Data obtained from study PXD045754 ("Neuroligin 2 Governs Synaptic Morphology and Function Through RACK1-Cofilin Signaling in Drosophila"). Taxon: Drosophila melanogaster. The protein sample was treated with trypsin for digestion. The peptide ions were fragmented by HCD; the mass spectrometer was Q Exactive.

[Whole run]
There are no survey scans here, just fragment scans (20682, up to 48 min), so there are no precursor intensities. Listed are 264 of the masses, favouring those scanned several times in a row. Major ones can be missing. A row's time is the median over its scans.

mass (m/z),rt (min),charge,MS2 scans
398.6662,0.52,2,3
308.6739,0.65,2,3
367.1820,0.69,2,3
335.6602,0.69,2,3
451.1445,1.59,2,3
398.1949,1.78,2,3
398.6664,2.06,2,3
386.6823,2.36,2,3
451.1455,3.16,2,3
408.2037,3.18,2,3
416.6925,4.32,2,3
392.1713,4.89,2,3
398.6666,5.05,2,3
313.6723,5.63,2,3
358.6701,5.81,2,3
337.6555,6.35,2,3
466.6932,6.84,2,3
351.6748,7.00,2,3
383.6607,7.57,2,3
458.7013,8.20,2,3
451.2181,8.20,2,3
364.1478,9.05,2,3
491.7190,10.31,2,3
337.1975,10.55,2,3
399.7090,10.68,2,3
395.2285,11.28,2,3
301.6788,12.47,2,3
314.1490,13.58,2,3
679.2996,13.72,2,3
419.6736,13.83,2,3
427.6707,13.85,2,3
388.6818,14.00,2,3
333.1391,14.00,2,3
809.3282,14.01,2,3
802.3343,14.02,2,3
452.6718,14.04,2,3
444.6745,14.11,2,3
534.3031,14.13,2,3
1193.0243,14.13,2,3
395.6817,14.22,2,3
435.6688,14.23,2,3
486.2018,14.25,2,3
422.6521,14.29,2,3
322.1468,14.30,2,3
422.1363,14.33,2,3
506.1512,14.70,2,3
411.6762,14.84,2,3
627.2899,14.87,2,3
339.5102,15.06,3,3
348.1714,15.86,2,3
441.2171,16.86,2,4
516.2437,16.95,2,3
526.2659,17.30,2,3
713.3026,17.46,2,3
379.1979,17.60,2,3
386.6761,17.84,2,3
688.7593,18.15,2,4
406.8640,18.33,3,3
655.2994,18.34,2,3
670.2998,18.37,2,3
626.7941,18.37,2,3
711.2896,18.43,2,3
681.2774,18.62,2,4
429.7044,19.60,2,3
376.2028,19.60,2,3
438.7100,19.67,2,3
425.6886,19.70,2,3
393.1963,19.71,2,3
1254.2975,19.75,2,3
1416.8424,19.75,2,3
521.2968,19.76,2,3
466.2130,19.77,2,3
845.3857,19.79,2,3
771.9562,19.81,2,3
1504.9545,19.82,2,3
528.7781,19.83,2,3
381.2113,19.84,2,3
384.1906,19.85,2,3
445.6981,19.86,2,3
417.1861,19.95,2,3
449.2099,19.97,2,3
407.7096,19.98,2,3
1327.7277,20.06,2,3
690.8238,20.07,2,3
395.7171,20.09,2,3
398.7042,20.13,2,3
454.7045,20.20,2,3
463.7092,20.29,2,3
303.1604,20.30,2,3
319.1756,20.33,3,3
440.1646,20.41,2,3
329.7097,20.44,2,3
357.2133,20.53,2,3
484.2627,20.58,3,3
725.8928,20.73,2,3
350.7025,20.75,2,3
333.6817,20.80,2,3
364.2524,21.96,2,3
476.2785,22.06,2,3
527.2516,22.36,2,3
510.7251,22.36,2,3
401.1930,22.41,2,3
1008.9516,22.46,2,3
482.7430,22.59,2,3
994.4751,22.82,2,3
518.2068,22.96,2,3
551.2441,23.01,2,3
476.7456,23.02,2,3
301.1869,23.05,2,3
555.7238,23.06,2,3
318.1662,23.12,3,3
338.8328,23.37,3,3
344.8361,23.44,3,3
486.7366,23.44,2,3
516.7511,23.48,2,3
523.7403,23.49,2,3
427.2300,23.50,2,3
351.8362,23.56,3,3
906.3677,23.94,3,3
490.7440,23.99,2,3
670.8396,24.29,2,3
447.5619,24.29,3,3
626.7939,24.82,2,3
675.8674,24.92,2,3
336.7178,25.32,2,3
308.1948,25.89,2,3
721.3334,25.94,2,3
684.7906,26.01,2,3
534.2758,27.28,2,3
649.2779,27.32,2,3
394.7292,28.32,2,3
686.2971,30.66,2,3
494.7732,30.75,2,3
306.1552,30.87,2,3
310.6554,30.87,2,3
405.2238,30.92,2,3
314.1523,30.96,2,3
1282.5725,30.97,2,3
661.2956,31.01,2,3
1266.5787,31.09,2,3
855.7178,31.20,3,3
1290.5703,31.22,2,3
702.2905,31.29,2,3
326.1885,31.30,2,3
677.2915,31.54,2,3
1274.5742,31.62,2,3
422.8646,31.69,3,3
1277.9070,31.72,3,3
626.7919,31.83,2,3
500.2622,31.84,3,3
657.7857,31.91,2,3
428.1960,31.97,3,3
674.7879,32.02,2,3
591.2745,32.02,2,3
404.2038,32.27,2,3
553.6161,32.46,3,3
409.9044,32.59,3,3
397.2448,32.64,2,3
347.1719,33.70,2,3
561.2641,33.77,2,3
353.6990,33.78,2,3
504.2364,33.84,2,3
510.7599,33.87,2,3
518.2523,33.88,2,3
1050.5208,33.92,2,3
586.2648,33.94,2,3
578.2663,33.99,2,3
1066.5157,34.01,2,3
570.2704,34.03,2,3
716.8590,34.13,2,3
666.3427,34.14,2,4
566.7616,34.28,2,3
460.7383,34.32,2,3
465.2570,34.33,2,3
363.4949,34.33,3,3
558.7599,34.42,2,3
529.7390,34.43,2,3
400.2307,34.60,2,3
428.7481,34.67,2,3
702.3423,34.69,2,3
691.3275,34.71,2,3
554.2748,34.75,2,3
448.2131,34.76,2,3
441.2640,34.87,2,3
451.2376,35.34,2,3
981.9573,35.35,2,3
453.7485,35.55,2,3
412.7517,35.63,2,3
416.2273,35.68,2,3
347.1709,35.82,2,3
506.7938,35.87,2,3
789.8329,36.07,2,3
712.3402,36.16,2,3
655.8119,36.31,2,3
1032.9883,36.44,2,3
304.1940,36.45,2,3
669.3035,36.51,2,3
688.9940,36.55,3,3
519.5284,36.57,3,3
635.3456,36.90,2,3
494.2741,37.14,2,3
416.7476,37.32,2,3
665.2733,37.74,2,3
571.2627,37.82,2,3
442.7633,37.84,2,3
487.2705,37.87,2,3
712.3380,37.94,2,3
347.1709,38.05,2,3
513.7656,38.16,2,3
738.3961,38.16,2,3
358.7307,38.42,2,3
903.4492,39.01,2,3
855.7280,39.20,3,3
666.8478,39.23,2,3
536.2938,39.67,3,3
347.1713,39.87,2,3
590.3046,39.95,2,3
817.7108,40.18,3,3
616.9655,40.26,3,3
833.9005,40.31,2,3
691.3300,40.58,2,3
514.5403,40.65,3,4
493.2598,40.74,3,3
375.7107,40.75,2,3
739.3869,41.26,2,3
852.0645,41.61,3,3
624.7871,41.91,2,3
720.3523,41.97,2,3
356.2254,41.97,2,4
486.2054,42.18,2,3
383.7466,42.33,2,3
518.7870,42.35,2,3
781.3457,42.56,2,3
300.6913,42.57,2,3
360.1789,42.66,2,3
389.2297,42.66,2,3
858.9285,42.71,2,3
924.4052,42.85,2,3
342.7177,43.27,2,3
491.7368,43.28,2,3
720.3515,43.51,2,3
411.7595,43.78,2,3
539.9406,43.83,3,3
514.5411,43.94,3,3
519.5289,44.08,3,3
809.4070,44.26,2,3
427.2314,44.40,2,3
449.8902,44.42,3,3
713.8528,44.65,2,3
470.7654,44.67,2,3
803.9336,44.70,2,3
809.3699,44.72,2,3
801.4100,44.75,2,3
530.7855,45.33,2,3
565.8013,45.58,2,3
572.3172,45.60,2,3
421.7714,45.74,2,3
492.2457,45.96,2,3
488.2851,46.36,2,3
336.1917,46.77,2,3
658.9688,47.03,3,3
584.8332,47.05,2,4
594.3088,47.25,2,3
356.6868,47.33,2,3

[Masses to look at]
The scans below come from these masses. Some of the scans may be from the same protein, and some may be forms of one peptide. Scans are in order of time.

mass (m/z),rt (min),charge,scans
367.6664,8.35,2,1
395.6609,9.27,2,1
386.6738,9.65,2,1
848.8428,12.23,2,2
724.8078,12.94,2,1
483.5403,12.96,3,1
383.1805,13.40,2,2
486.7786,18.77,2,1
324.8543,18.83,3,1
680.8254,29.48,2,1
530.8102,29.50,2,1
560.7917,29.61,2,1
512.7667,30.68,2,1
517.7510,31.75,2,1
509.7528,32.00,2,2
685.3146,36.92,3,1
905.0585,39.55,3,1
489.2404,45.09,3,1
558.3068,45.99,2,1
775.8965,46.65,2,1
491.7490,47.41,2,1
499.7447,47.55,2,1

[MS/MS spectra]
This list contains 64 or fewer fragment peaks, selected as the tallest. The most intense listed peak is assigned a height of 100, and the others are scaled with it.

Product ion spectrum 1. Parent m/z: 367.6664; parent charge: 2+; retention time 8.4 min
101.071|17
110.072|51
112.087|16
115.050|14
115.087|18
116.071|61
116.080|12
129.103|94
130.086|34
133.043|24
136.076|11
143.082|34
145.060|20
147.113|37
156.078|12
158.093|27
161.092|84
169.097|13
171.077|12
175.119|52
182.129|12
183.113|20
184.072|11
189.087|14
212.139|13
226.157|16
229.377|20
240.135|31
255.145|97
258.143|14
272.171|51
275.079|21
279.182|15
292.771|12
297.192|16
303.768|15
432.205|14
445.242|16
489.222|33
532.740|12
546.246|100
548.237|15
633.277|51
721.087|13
First choice: TSGGC(cam)PR - firm
Identified fragments:
175.119,y1
272.171,y2
432.205,y3
489.222,y4
546.246,y5
633.277,y6
189.087,b2
158.093,y1-NH3
255.145,y2-NH3
171.077,b2-H2O
161.092,a2
115.050,GG internal
145.060,SG internal
275.079,GGC(cam) internal
112.087,Imm-R-NH3
133.043,Imm-C(cam)

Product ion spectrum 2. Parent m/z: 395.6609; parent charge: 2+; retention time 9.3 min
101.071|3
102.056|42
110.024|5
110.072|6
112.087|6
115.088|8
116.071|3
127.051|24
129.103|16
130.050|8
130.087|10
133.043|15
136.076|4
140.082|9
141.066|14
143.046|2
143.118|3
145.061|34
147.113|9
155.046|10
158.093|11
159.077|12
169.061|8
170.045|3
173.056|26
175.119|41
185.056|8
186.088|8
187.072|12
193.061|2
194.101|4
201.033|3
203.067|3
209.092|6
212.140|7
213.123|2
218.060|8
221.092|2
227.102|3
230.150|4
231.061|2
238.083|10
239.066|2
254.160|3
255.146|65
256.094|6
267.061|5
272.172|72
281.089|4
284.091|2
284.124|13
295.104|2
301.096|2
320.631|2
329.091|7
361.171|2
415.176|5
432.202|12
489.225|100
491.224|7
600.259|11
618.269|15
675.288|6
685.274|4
First choice: DGEGC(cam)PR - firm
Identified fragments:
175.119,y1
272.172,y2
432.202,y3
489.225,y4
618.269,y5
675.288,y6
173.056,b2
158.093,y1-NH3
254.160,y2-H2O
255.146,y2-NH3
415.176,y3-NH3
600.259,y5-H2O
155.046,b2-H2O
284.091,b3-H2O
145.061,a2
159.077,GE-CO internal
169.061,GE-H2O internal
187.072,GE internal
218.060,GC(cam) internal
102.056,Imm-E
112.087,Imm-R-NH3
133.043,Imm-C(cam)

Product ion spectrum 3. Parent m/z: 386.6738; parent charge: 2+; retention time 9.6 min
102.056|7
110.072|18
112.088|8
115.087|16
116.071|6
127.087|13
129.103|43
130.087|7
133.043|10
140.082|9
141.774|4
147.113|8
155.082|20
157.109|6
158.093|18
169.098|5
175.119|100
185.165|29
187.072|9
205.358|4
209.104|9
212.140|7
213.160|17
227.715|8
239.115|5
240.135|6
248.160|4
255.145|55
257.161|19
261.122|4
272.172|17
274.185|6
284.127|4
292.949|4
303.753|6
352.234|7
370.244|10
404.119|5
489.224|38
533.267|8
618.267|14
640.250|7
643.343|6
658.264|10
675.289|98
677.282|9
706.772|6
First choice: PGEGC(cam)PR - firm
Identified fragments:
175.119,y1
272.172,y2
489.224,y4
618.267,y5
675.289,y6
155.082,b2
284.127,b3
157.109,y1-H2O
158.093,y1-NH3
255.145,y2-NH3
658.264,y6-NH3
127.087,a2
187.072,GE internal
102.056,Imm-E
112.088,Imm-R-NH3
133.043,Imm-C(cam)

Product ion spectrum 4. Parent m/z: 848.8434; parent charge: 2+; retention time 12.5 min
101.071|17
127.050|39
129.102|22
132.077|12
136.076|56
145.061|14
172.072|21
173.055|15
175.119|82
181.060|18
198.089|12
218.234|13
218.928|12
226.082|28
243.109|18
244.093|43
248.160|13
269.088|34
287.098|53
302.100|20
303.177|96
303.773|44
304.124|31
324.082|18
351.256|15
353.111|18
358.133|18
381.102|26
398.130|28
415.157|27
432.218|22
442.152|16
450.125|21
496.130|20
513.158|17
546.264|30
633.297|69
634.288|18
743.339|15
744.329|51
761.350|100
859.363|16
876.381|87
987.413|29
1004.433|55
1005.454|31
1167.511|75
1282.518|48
First choice: N(deam)GNQDYQDQSNEQR - fair; alternatively NGN(deam)QDYQDQSNEQR - speculative
Identified fragments (best match):
175.119,y1
303.177,y2
432.218,y3
546.264,y4
633.297,y5
761.350,y6
876.381,y7
1004.433,y8
1167.511,y9
1282.518,y10
173.055,b2
287.098,b3
415.157,b4
743.339,y6-H2O
744.329,y6-NH3
859.363,y7-NH3
987.413,y8-NH3
269.088,b3-H2O
398.130,b4-NH3
513.158,b5-NH3
145.061,a2
172.072,GN internal
243.109,NQ internal
244.093,QD internal
358.133,NQD internal
101.071,Imm-Q
136.076,Imm-Y

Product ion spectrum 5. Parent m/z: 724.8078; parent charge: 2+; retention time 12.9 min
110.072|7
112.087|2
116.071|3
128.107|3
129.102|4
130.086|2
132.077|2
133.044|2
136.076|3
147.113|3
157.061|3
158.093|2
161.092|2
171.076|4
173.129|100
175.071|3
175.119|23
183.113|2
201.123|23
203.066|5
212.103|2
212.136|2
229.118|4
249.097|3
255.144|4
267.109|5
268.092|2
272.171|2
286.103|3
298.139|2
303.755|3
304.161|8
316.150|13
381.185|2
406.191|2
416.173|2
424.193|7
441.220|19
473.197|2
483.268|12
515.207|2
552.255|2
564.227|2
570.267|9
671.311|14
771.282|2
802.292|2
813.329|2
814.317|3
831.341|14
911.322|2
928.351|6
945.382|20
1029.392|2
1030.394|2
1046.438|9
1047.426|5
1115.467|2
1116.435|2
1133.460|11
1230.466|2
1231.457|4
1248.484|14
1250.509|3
First choice: SLDSTNC(cam)TEHER - firm
Identified fragments:
175.119,y1
304.161,y2
441.220,y3
570.267,y4
671.311,y5
831.341,y6
416.173,y6++
945.382,y7
473.197,y7++
1046.438,y8
1133.460,y9
1248.484,y10
201.123,b2
316.150,b3
158.093,y1-NH3
424.193,y3-NH3
552.255,y4-H2O
813.329,y6-H2O
814.317,y6-NH3
928.351,y7-NH3
1029.392,y8-NH3
515.207,y8-NH3++
1116.435,y9-NH3
1230.466,y10-H2O
1231.457,y10-NH3
183.113,b2-H2O
298.139,b3-H2O
564.227,b10-H2O++
173.129,a2
175.071,DS-CO internal
203.066,DS internal
229.118,LD internal
249.097,EH-H2O internal
267.109,EH internal
110.072,Imm-H
112.087,Imm-R-NH3
133.044,Imm-C(cam)
1030.394,y8-NH3 M+1

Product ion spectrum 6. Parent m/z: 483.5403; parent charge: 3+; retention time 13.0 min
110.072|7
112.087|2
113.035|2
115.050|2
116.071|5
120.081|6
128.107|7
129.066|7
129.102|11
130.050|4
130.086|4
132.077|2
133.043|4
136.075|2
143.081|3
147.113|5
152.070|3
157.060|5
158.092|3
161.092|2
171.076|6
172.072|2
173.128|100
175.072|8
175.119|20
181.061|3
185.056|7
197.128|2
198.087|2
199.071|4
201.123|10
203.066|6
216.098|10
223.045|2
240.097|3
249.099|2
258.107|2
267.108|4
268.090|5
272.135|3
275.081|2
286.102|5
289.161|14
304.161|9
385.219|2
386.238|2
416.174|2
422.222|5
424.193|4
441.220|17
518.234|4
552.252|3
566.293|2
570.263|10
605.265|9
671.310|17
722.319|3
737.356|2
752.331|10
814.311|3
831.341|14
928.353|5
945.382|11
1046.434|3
The same neutral mass as scan 5, in a different charge state and at about the same time. The peaks in common include that scan's y2, y3, y4, y5, y6, y6++, y7 and y8.
First choice: SLDSTNC(cam)TEHER - firm
Identified fragments:
175.119,y1
304.161,y2
441.220,y3
570.263,y4
671.310,y5
831.341,y6
416.174,y6++
945.382,y7
1046.434,y8
201.123,b2
158.092,y1-NH3
424.193,y3-NH3
552.252,y4-H2O
814.311,y6-NH3
928.353,y7-NH3
173.128,a2
175.072,DS-CO internal
185.056,DS-H2O internal
198.087,TN-H2O internal
203.066,DS internal
216.098,TN internal
249.099,EH-H2O internal
267.108,EH internal
275.081,NC(cam) internal
110.072,Imm-H
112.087,Imm-R-NH3
133.043,Imm-C(cam)

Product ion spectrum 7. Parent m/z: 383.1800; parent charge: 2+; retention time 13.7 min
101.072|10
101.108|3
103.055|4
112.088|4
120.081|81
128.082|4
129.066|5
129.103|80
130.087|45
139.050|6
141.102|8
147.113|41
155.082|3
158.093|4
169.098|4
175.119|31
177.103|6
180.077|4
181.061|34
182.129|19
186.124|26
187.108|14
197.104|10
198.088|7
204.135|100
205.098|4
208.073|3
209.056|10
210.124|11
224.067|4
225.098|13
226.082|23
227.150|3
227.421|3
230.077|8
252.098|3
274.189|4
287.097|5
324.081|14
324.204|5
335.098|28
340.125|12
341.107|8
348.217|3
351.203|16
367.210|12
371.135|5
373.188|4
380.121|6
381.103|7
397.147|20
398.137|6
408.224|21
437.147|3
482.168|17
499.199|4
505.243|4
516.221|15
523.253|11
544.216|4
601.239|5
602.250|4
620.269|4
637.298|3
First choice: QNDGFGK - firm
Identified fragments:
147.113,y1
204.135,y2
351.203,y3
408.224,y4
523.253,y5
637.298,y6
129.103,y1-H2O
130.087,y1-NH3
186.124,y2-H2O
187.108,y2-NH3
505.243,y5-H2O
620.269,y6-NH3
225.098,b2-H2O
226.082,b2-NH3
340.125,b3-H2O
341.107,b3-NH3
397.147,b4-H2O
544.216,b5-H2O
601.239,b6-H2O
101.072,a1
177.103,GF-CO internal
205.098,GF internal
230.077,ND internal
287.097,NDG internal
101.108,Imm-K
120.081,Imm-F

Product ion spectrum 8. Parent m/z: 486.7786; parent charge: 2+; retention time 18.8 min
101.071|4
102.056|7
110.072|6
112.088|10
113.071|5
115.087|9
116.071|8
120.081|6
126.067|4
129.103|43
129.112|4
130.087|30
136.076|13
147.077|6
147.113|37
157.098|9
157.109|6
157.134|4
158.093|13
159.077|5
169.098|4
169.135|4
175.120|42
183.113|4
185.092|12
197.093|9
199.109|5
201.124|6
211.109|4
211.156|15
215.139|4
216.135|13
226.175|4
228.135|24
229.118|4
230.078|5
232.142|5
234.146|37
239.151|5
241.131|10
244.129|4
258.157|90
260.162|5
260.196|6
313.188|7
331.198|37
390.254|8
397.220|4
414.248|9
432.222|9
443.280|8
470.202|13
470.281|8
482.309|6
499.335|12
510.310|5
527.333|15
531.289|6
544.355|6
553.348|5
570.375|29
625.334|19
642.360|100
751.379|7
First choice: RVTGLDPSK - firm
Identified fragments:
147.113,y1
234.146,y2
331.198,y3
414.248,b4
527.333,b5
642.360,b6
129.103,y1-H2O
130.087,y1-NH3
216.135,y2-H2O
313.188,y3-H2O
239.151,b2-NH3
397.220,b4-NH3
510.310,b5-NH3
625.334,b6-NH3
129.112,a1
499.335,a5
112.088,Imm-R-NH3

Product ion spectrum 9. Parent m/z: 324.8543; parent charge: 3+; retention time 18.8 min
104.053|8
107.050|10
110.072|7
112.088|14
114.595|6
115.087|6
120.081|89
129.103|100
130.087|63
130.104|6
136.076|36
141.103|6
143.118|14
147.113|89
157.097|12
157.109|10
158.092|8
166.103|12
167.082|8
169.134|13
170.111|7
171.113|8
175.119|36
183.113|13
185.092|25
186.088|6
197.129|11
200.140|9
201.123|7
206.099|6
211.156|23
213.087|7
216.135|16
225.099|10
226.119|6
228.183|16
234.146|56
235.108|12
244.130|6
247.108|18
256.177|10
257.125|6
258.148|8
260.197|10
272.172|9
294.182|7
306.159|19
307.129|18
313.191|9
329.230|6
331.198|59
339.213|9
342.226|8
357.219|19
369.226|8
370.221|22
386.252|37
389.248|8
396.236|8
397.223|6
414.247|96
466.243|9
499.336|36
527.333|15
Same neutral mass as scan 8, in a different charge state and at about the same time. Recurring here: that scan's b4, b5, y1, y2 and y3.
First choice: RVTGLDPSK - firm
Identified fragments:
147.113,y1
234.146,y2
331.198,y3
166.103,y3++
256.177,b2
414.247,b4
527.333,b5
129.103,y1-H2O
130.087,y1-NH3
216.135,y2-H2O
313.191,y3-H2O
157.097,y3-H2O++
339.213,b3-H2O
170.111,b3-H2O++
396.236,b4-H2O
397.223,b4-NH3
228.183,a2
329.230,a3
386.252,a4
499.336,a5
143.118,GL-CO internal
167.082,PS-H2O internal
171.113,GL internal
183.113,VT-H2O internal
185.092,PS internal
201.123,VT internal
213.087,DP internal
258.148,VTG internal
112.088,Imm-R-NH3
130.104,y1-H2O M+1

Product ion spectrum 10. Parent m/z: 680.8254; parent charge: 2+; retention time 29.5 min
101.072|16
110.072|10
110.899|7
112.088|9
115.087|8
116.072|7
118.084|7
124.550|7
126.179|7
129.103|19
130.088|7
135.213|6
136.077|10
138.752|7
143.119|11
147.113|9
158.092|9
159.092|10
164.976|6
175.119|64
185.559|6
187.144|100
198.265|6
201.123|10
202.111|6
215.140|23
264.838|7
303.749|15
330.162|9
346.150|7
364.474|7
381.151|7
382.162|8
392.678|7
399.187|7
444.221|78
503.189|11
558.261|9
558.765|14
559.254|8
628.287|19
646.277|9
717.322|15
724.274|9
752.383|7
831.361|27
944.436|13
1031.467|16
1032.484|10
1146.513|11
First choice: TLDSINASDGPDR - good
Identified fragments:
175.119,y1
444.221,y4
559.254,y5
646.277,y6
717.322,y7
831.361,y8
944.436,y9
1031.467,y10
1146.513,y11
215.140,b2
330.162,b3
158.092,y1-NH3
399.187,b4-H2O
187.144,a2
201.123,SI internal
112.088,Imm-R-NH3

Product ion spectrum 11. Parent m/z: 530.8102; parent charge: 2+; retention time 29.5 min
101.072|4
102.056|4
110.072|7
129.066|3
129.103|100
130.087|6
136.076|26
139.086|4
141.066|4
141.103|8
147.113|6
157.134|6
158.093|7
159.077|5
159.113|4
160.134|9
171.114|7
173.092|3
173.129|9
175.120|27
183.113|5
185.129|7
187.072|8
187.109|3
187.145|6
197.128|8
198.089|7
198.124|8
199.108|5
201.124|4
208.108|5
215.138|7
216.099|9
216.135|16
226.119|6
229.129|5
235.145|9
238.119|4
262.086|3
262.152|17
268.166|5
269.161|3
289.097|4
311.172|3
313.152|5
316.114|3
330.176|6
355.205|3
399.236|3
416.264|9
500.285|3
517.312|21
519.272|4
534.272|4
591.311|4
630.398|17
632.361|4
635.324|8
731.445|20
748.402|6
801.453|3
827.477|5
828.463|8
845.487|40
First choice: SKNTLTGLAR - firm
Identified fragments:
175.120,y1
416.264,y4
517.312,y5
630.398,y6
731.445,y7
845.487,y8
216.135,b2
330.176,b3
158.093,y1-NH3
229.129,y2-NH3
399.236,y4-NH3
500.285,y5-NH3
827.477,y8-H2O
828.463,y8-NH3
198.124,b2-H2O
199.108,b2-NH3
313.152,b3-NH3

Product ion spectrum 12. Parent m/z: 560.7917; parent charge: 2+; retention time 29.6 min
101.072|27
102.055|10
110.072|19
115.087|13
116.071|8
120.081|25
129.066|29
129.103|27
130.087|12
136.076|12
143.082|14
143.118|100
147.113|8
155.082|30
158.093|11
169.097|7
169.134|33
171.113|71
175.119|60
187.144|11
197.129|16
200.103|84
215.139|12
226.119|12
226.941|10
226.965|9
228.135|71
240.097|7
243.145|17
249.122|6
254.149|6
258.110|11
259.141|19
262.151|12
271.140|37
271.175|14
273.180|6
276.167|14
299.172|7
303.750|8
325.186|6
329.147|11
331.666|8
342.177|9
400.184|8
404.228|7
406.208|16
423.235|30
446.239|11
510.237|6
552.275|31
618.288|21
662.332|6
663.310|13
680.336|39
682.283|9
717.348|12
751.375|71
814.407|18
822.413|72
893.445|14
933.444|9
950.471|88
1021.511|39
First choice: VAGAAAQEFTR - firm
Identified fragments:
175.119,y1
276.167,y2
423.235,y3
552.275,y4
680.336,y5
751.375,y6
822.413,y7
893.445,y8
950.471,y9
1021.511,y10
171.113,b2
228.135,b3
299.172,b4
158.093,y1-NH3
259.141,y2-NH3
406.208,y3-NH3
662.332,y5-H2O
663.310,y5-NH3
331.666,y5-H2O++
933.444,y9-NH3
143.118,a2
271.175,a4
115.087,AA-CO internal
129.066,AG internal
143.082,AA internal
200.103,AQ internal
240.097,QE-H2O internal
249.122,FT internal
258.110,QE internal
271.140,AAQ internal
329.147,AQE internal
342.177,AAAQ internal
400.184,AAQE internal
101.072,Imm-Q
102.055,Imm-E
120.081,Imm-F

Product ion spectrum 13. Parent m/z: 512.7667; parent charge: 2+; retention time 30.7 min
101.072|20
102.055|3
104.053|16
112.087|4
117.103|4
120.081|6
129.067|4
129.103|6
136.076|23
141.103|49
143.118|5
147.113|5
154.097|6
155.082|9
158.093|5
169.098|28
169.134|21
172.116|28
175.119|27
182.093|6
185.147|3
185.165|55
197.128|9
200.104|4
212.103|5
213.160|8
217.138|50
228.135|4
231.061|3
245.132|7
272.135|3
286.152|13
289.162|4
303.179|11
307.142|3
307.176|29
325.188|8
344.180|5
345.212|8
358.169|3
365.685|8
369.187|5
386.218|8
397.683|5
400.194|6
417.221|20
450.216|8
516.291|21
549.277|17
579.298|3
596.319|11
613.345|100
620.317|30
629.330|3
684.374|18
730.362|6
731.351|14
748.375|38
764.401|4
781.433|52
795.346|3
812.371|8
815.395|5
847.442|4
First choice: LVQAYM(ox)QR - firm
Identified fragments:
175.119,y1
303.179,y2
450.216,y3
307.142,y4++
812.371,y6
213.160,b2
158.093,y1-NH3
286.152,y2-NH3
386.218,y3-CH4SO
549.277,y4-CH4SO
620.317,y5-CH4SO
748.375,y6-CH4SO
795.346,y6-NH3
847.442,y7-CH4SO
185.165,a2
101.072,Imm-Q
104.053,Imm-M
112.087,Imm-R-NH3
136.076,Imm-Y
Probable co-eluting peptide: MLPAPVQNR (2+), giving b2 245.132, y2 289.162, y3 417.221, y4 516.291, y5 613.345, y7 781.433

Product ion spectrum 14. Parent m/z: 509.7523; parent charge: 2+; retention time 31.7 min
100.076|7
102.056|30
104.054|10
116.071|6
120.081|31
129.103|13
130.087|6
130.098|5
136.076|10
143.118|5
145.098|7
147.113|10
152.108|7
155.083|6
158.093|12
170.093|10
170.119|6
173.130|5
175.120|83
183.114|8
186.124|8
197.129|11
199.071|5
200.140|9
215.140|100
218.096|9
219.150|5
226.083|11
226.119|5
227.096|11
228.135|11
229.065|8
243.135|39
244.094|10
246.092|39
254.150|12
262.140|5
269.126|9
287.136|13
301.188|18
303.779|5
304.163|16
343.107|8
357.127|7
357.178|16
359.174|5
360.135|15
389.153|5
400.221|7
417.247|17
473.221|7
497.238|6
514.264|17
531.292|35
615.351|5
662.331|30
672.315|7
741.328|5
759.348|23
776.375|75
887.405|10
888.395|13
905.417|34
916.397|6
First choice: LENMNLER - firm
Identified fragments:
175.120,y1
304.163,y2
417.247,y3
531.292,y4
662.331,y5
776.375,y6
905.417,y7
243.135,b2
357.178,b3
158.093,y1-NH3
287.136,y2-NH3
400.221,y3-NH3
514.264,y4-NH3
759.348,y6-NH3
887.405,y7-H2O
888.395,y7-NH3
215.140,a2
200.140,NL-CO internal
218.096,NM-CO internal
226.083,EN-H2O internal
228.135,NL internal
244.094,EN internal
246.092,NM internal
359.174,MNL internal
360.135,NMN internal
473.221,NMNL internal
102.056,Imm-E
104.054,Imm-M

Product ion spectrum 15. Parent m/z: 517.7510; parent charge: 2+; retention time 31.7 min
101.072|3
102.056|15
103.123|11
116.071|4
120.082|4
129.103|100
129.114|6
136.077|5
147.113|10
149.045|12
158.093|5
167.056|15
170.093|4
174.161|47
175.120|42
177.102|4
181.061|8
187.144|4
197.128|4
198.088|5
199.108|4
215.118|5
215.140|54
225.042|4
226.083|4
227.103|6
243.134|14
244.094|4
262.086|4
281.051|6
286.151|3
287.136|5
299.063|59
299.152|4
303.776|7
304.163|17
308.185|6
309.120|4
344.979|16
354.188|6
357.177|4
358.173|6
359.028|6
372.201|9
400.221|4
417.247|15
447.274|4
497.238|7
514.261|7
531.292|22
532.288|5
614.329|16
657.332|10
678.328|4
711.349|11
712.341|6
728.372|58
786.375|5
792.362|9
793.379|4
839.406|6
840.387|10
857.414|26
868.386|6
Relative to scan 14, this peptide measures about 16.00 Da heavier. Shared peaks include that scan's b2, b3, y1, y2, y3 and y4. Shifted by that mass: scan 14's y5 to 678.328, y6 to 792.362.
First choice: LENM(ox)NLER - firm
Identified fragments:
175.120,y1
304.163,y2
417.247,y3
531.292,y4
678.328,y5
792.362,y6
243.134,b2
357.177,b3
158.093,y1-NH3
286.151,y2-H2O
287.136,y2-NH3
400.221,y3-NH3
514.261,y4-NH3
614.329,y5-CH4SO
728.372,y6-CH4SO
857.414,y7-CH4SO
215.140,a2
102.056,Imm-E
129.114,Imm-R

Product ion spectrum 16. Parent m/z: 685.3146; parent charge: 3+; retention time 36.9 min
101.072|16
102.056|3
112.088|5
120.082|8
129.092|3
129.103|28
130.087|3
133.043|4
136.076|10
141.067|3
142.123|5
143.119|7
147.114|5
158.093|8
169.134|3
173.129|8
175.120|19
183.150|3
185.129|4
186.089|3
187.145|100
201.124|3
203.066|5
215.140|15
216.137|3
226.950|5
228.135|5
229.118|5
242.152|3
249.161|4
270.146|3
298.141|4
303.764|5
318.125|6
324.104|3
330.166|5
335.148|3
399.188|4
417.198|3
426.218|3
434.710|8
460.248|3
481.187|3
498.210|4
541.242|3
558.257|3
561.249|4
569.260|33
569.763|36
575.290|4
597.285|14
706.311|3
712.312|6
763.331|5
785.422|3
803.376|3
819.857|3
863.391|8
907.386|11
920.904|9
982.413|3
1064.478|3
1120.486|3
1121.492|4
Against scan 10, this peptide measures about 693.29 Da heavier. Recurring here: that scan's b2, b3 and y1.
First choice: TLDSINASDGPDRDVYC(cam)R - firm
Identified fragments:
175.120,y1
335.148,y2
498.210,y3
597.285,y4
712.312,y5
434.710,y6++
569.260,y9++
215.140,b2
330.166,b3
417.198,b4
158.093,y1-NH3
318.125,y2-NH3
481.187,y3-NH3
1120.486,y9-NH3
399.188,b4-H2O
187.145,a2
173.129,SI-CO internal
186.089,NA internal
201.124,SI internal
203.066,DS internal
228.135,IN internal
229.118,LD internal
324.104,YC(cam) internal
112.088,Imm-R-NH3
133.043,Imm-C(cam)
136.076,Imm-Y
569.763,y9++ M+1

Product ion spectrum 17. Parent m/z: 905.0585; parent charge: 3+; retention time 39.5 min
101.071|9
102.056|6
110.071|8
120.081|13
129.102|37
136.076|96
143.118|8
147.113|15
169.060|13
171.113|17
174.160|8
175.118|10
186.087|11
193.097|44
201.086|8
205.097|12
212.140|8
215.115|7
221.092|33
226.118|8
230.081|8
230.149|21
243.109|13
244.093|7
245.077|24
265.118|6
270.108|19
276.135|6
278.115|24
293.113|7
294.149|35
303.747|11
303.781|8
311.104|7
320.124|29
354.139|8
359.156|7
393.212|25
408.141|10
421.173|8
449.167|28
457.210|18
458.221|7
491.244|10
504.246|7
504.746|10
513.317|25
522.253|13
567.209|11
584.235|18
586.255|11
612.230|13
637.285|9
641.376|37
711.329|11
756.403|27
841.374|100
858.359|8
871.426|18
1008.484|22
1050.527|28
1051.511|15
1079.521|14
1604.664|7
First choice: GYGYGQGGGALQSDC(cam)YAHDDGAPQIR - good
Identified fragments:
175.118,y1
513.317,y4
641.376,y6
756.403,y7
871.426,y8
1008.484,y9
504.746,y9++
1079.521,y10
1604.664,y14
221.092,b2
278.115,b3
858.359,y15-NH3++
193.097,a2
186.087,GGA internal
226.118,GAP internal
243.109,GQG internal
244.093,DGA internal
101.071,Imm-Q
110.071,Imm-H
136.076,Imm-Y

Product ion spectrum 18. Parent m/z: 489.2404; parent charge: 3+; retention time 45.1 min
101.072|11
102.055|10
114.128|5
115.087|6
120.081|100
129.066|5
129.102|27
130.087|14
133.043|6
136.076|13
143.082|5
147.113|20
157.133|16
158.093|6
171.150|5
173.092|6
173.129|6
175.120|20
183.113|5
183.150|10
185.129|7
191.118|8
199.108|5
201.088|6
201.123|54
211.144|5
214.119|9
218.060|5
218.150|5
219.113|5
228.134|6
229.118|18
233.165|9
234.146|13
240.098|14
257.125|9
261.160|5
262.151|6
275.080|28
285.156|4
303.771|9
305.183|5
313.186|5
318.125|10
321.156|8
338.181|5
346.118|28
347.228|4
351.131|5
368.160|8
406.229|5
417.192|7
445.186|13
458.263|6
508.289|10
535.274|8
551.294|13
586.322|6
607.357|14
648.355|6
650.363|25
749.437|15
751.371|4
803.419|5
First choice: C(cam)GGAVFAAEQQLSK - firm
Identified fragments:
147.113,y1
234.146,y2
347.228,y3
803.419,y7
218.060,b2
275.080,b3
346.118,b4
445.186,b5
129.102,y1-H2O
130.087,y1-NH3
458.263,y4-NH3
586.322,y5-NH3
133.043,a1
318.125,a4
417.192,a5
228.134,GAV internal
285.156,GGAV internal
101.072,Imm-Q
102.055,Imm-E
120.081,Imm-F

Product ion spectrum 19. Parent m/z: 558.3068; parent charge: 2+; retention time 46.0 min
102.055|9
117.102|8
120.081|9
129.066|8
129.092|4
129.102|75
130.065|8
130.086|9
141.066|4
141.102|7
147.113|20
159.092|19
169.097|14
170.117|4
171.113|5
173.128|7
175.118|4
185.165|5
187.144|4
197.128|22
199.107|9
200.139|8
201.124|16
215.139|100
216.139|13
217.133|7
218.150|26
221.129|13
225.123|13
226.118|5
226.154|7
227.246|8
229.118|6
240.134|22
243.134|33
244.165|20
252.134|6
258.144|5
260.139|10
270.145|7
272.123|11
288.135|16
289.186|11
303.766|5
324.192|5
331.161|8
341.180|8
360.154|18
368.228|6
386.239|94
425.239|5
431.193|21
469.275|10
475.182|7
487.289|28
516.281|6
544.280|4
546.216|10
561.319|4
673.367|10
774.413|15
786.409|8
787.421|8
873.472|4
First choice: ELVTWTPAAK - firm
Identified fragments:
147.113,y1
218.150,y2
289.186,y3
386.239,y4
487.289,y5
673.367,y6
774.413,y7
243.134,b2
129.102,y1-H2O
130.086,y1-NH3
200.139,y2-H2O
201.124,y2-NH3
368.228,y4-H2O
469.275,y5-H2O
225.123,b2-H2O
324.192,b3-H2O
425.239,b4-H2O
102.055,a1
215.139,a2
141.102,PA-CO internal
169.097,PA internal
171.113,TP-CO internal
199.107,TP internal
240.134,PAA internal
252.134,TPA-H2O internal
260.139,TW-CO internal
270.145,TPA internal
288.135,TW internal
341.180,TPAA internal
159.092,Imm-W

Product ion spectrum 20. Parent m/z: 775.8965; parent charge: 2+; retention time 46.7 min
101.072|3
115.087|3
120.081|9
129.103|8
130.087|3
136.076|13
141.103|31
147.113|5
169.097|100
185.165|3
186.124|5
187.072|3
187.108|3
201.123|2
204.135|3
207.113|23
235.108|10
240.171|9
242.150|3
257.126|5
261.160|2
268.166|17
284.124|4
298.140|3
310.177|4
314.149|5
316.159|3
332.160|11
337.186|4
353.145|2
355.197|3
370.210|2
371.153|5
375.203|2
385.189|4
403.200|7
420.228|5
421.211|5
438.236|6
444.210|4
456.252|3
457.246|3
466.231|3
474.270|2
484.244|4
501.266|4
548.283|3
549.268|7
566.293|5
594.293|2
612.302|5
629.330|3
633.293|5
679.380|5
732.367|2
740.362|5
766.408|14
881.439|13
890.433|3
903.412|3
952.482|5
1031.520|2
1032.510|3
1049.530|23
First choice: SFPAVPAN(deam)SLQQYK - firm
Identified fragments:
147.113,y1
310.177,y2
438.236,y3
566.293,y4
679.380,y5
766.408,y6
881.439,y7
952.482,y8
1049.530,y9
235.108,b2
332.160,b3
403.200,b4
129.103,y1-H2O
130.087,y1-NH3
420.228,y3-H2O
421.211,y3-NH3
548.283,y4-H2O
549.268,y4-NH3
1031.520,y9-H2O
1032.510,y9-NH3
314.149,b3-H2O
385.189,b4-H2O
207.113,a2
375.203,a4
268.166,PAV internal
284.124,PAN(deam) internal
370.210,LQQ internal
444.210,N(deam)SLQ internal
457.246,SLQQ internal
484.244,PAN(deam)SL internal
612.302,PAN(deam)SLQ internal
101.072,Imm-Q
120.081,Imm-F
136.076,Imm-Y

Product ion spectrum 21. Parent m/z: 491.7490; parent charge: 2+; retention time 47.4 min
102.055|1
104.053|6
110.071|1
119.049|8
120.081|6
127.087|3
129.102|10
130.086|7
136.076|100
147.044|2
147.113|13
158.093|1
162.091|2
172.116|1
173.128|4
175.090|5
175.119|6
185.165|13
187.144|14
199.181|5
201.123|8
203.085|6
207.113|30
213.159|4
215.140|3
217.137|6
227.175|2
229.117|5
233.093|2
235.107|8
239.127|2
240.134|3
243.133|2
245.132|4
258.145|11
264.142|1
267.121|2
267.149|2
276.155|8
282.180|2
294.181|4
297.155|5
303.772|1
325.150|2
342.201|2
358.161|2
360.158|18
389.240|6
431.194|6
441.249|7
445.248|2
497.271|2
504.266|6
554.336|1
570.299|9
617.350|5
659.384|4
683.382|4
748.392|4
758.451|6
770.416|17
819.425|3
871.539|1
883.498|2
First choice: YAMLDIEK - firm
Identified fragments:
147.113,y1
276.155,y2
389.240,y3
504.266,y4
617.350,y5
748.392,y6
819.425,y7
235.107,b2
129.102,y1-H2O
130.086,y1-NH3
258.145,y2-H2O
207.113,a2
175.090,AM-CO internal
201.123,LD-CO internal
203.085,AM internal
215.140,IE-CO internal
217.137,ML-CO internal
229.117,LD internal
243.133,IE internal
245.132,ML internal
342.201,LDI internal
358.161,DIE internal
360.158,MLD internal
431.194,AMLD internal
102.055,Imm-E
104.053,Imm-M
136.076,Imm-Y

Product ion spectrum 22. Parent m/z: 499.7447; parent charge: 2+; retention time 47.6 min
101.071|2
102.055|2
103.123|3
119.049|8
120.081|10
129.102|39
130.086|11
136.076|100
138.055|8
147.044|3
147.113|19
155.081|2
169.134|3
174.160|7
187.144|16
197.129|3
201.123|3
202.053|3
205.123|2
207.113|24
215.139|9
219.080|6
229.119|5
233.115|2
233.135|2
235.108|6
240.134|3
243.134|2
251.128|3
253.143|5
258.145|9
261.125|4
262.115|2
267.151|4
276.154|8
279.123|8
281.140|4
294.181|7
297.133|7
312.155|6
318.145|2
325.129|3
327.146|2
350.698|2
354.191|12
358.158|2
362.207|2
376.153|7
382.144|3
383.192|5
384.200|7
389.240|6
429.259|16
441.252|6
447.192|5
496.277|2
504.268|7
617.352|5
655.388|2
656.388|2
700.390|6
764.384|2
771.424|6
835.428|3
Compared with scan 21, this peptide measures about 15.99 Da heavier. The peaks in common include scan 21's b2, y1, y2, y3, y4 and y5. Moved by the same mass: that scan's y6 to 764.384, y7 to 835.428.
First choice: YAM(ox)LDIEK - firm
Identified fragments:
147.113,y1
276.154,y2
389.240,y3
504.268,y4
617.352,y5
764.384,y6
835.428,y7
235.108,b2
382.144,b3
129.102,y1-H2O
130.086,y1-NH3
258.145,y2-H2O
700.390,y6-CH4SO
771.424,y7-CH4SO
318.145,b3-CH4SO
207.113,a2
201.123,LD-CO internal
215.139,IE-CO internal
219.080,AM(ox) internal
229.119,LD internal
243.134,IE internal
261.125,M(ox)L internal
376.153,M(ox)LD internal
447.192,AM(ox)LD internal
102.055,Imm-E
136.076,Imm-Y

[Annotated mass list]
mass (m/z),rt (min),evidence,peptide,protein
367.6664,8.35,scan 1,TSGGC(cam)PR,Mlp84B
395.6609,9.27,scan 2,DGEGC(cam)PR,Mlp84B
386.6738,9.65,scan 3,PGEGC(cam)PR,Mlp84B
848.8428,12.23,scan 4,N(deam)GNQDYQDQSNEQR (uncertain),Yp1
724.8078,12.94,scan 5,SLDSTNC(cam)TEHER,Mlp84B
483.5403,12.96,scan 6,SLDSTNC(cam)TEHER,Mlp84B
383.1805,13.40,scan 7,QNDGFGK,Yp1
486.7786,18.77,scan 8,RVTGLDPSK,Yp1
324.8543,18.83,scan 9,RVTGLDPSK,Yp1
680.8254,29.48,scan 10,TLDSINASDGPDR,Mlp84B
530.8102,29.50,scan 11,SKNTLTGLAR,Yp1
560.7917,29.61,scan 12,VAGAAAQEFTR,Yp1
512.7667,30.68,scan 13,LVQAYM(ox)QR,Yp1
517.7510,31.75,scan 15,LENM(ox)NLER,Yp1
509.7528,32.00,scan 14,LENMNLER,Yp1
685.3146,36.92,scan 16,TLDSINASDGPDRDVYC(cam)R,Mlp84B
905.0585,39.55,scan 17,GYGYGQGGGALQSDC(cam)YAHDDGAPQIR,Mlp84B
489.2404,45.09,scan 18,C(cam)GGAVFAAEQQLSK,Mlp84B
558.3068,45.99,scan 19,ELVTWTPAAK,awd
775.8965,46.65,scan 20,SFPAVPAN(deam)SLQQYK,Yp1
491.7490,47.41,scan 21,YAMLDIEK,Yp1
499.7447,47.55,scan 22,YAM(ox)LDIEK,Yp1

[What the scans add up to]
- Scans 1, 2, 3, 5, 6, 10, 16, 17 and 18: 8 peptides of Muscle LIM protein Mlp84B (Mlp84B, Q24400). These scans cover residues 45-56, 181-206, 218-224, 255-272, 321-341 and 417-423 of its 495 residues.
- Scans 4, 7, 8, 9, 11, 12, 13, 14, 15, 20, 21 and 22: 9 peptides of Vitellogenin-1 (Yp1, P02843). These scans cover residues 58-65, 147-154, 166-179, 219-226, 260-270, 278-286, 291-300 and 364-384 of its 439 residues.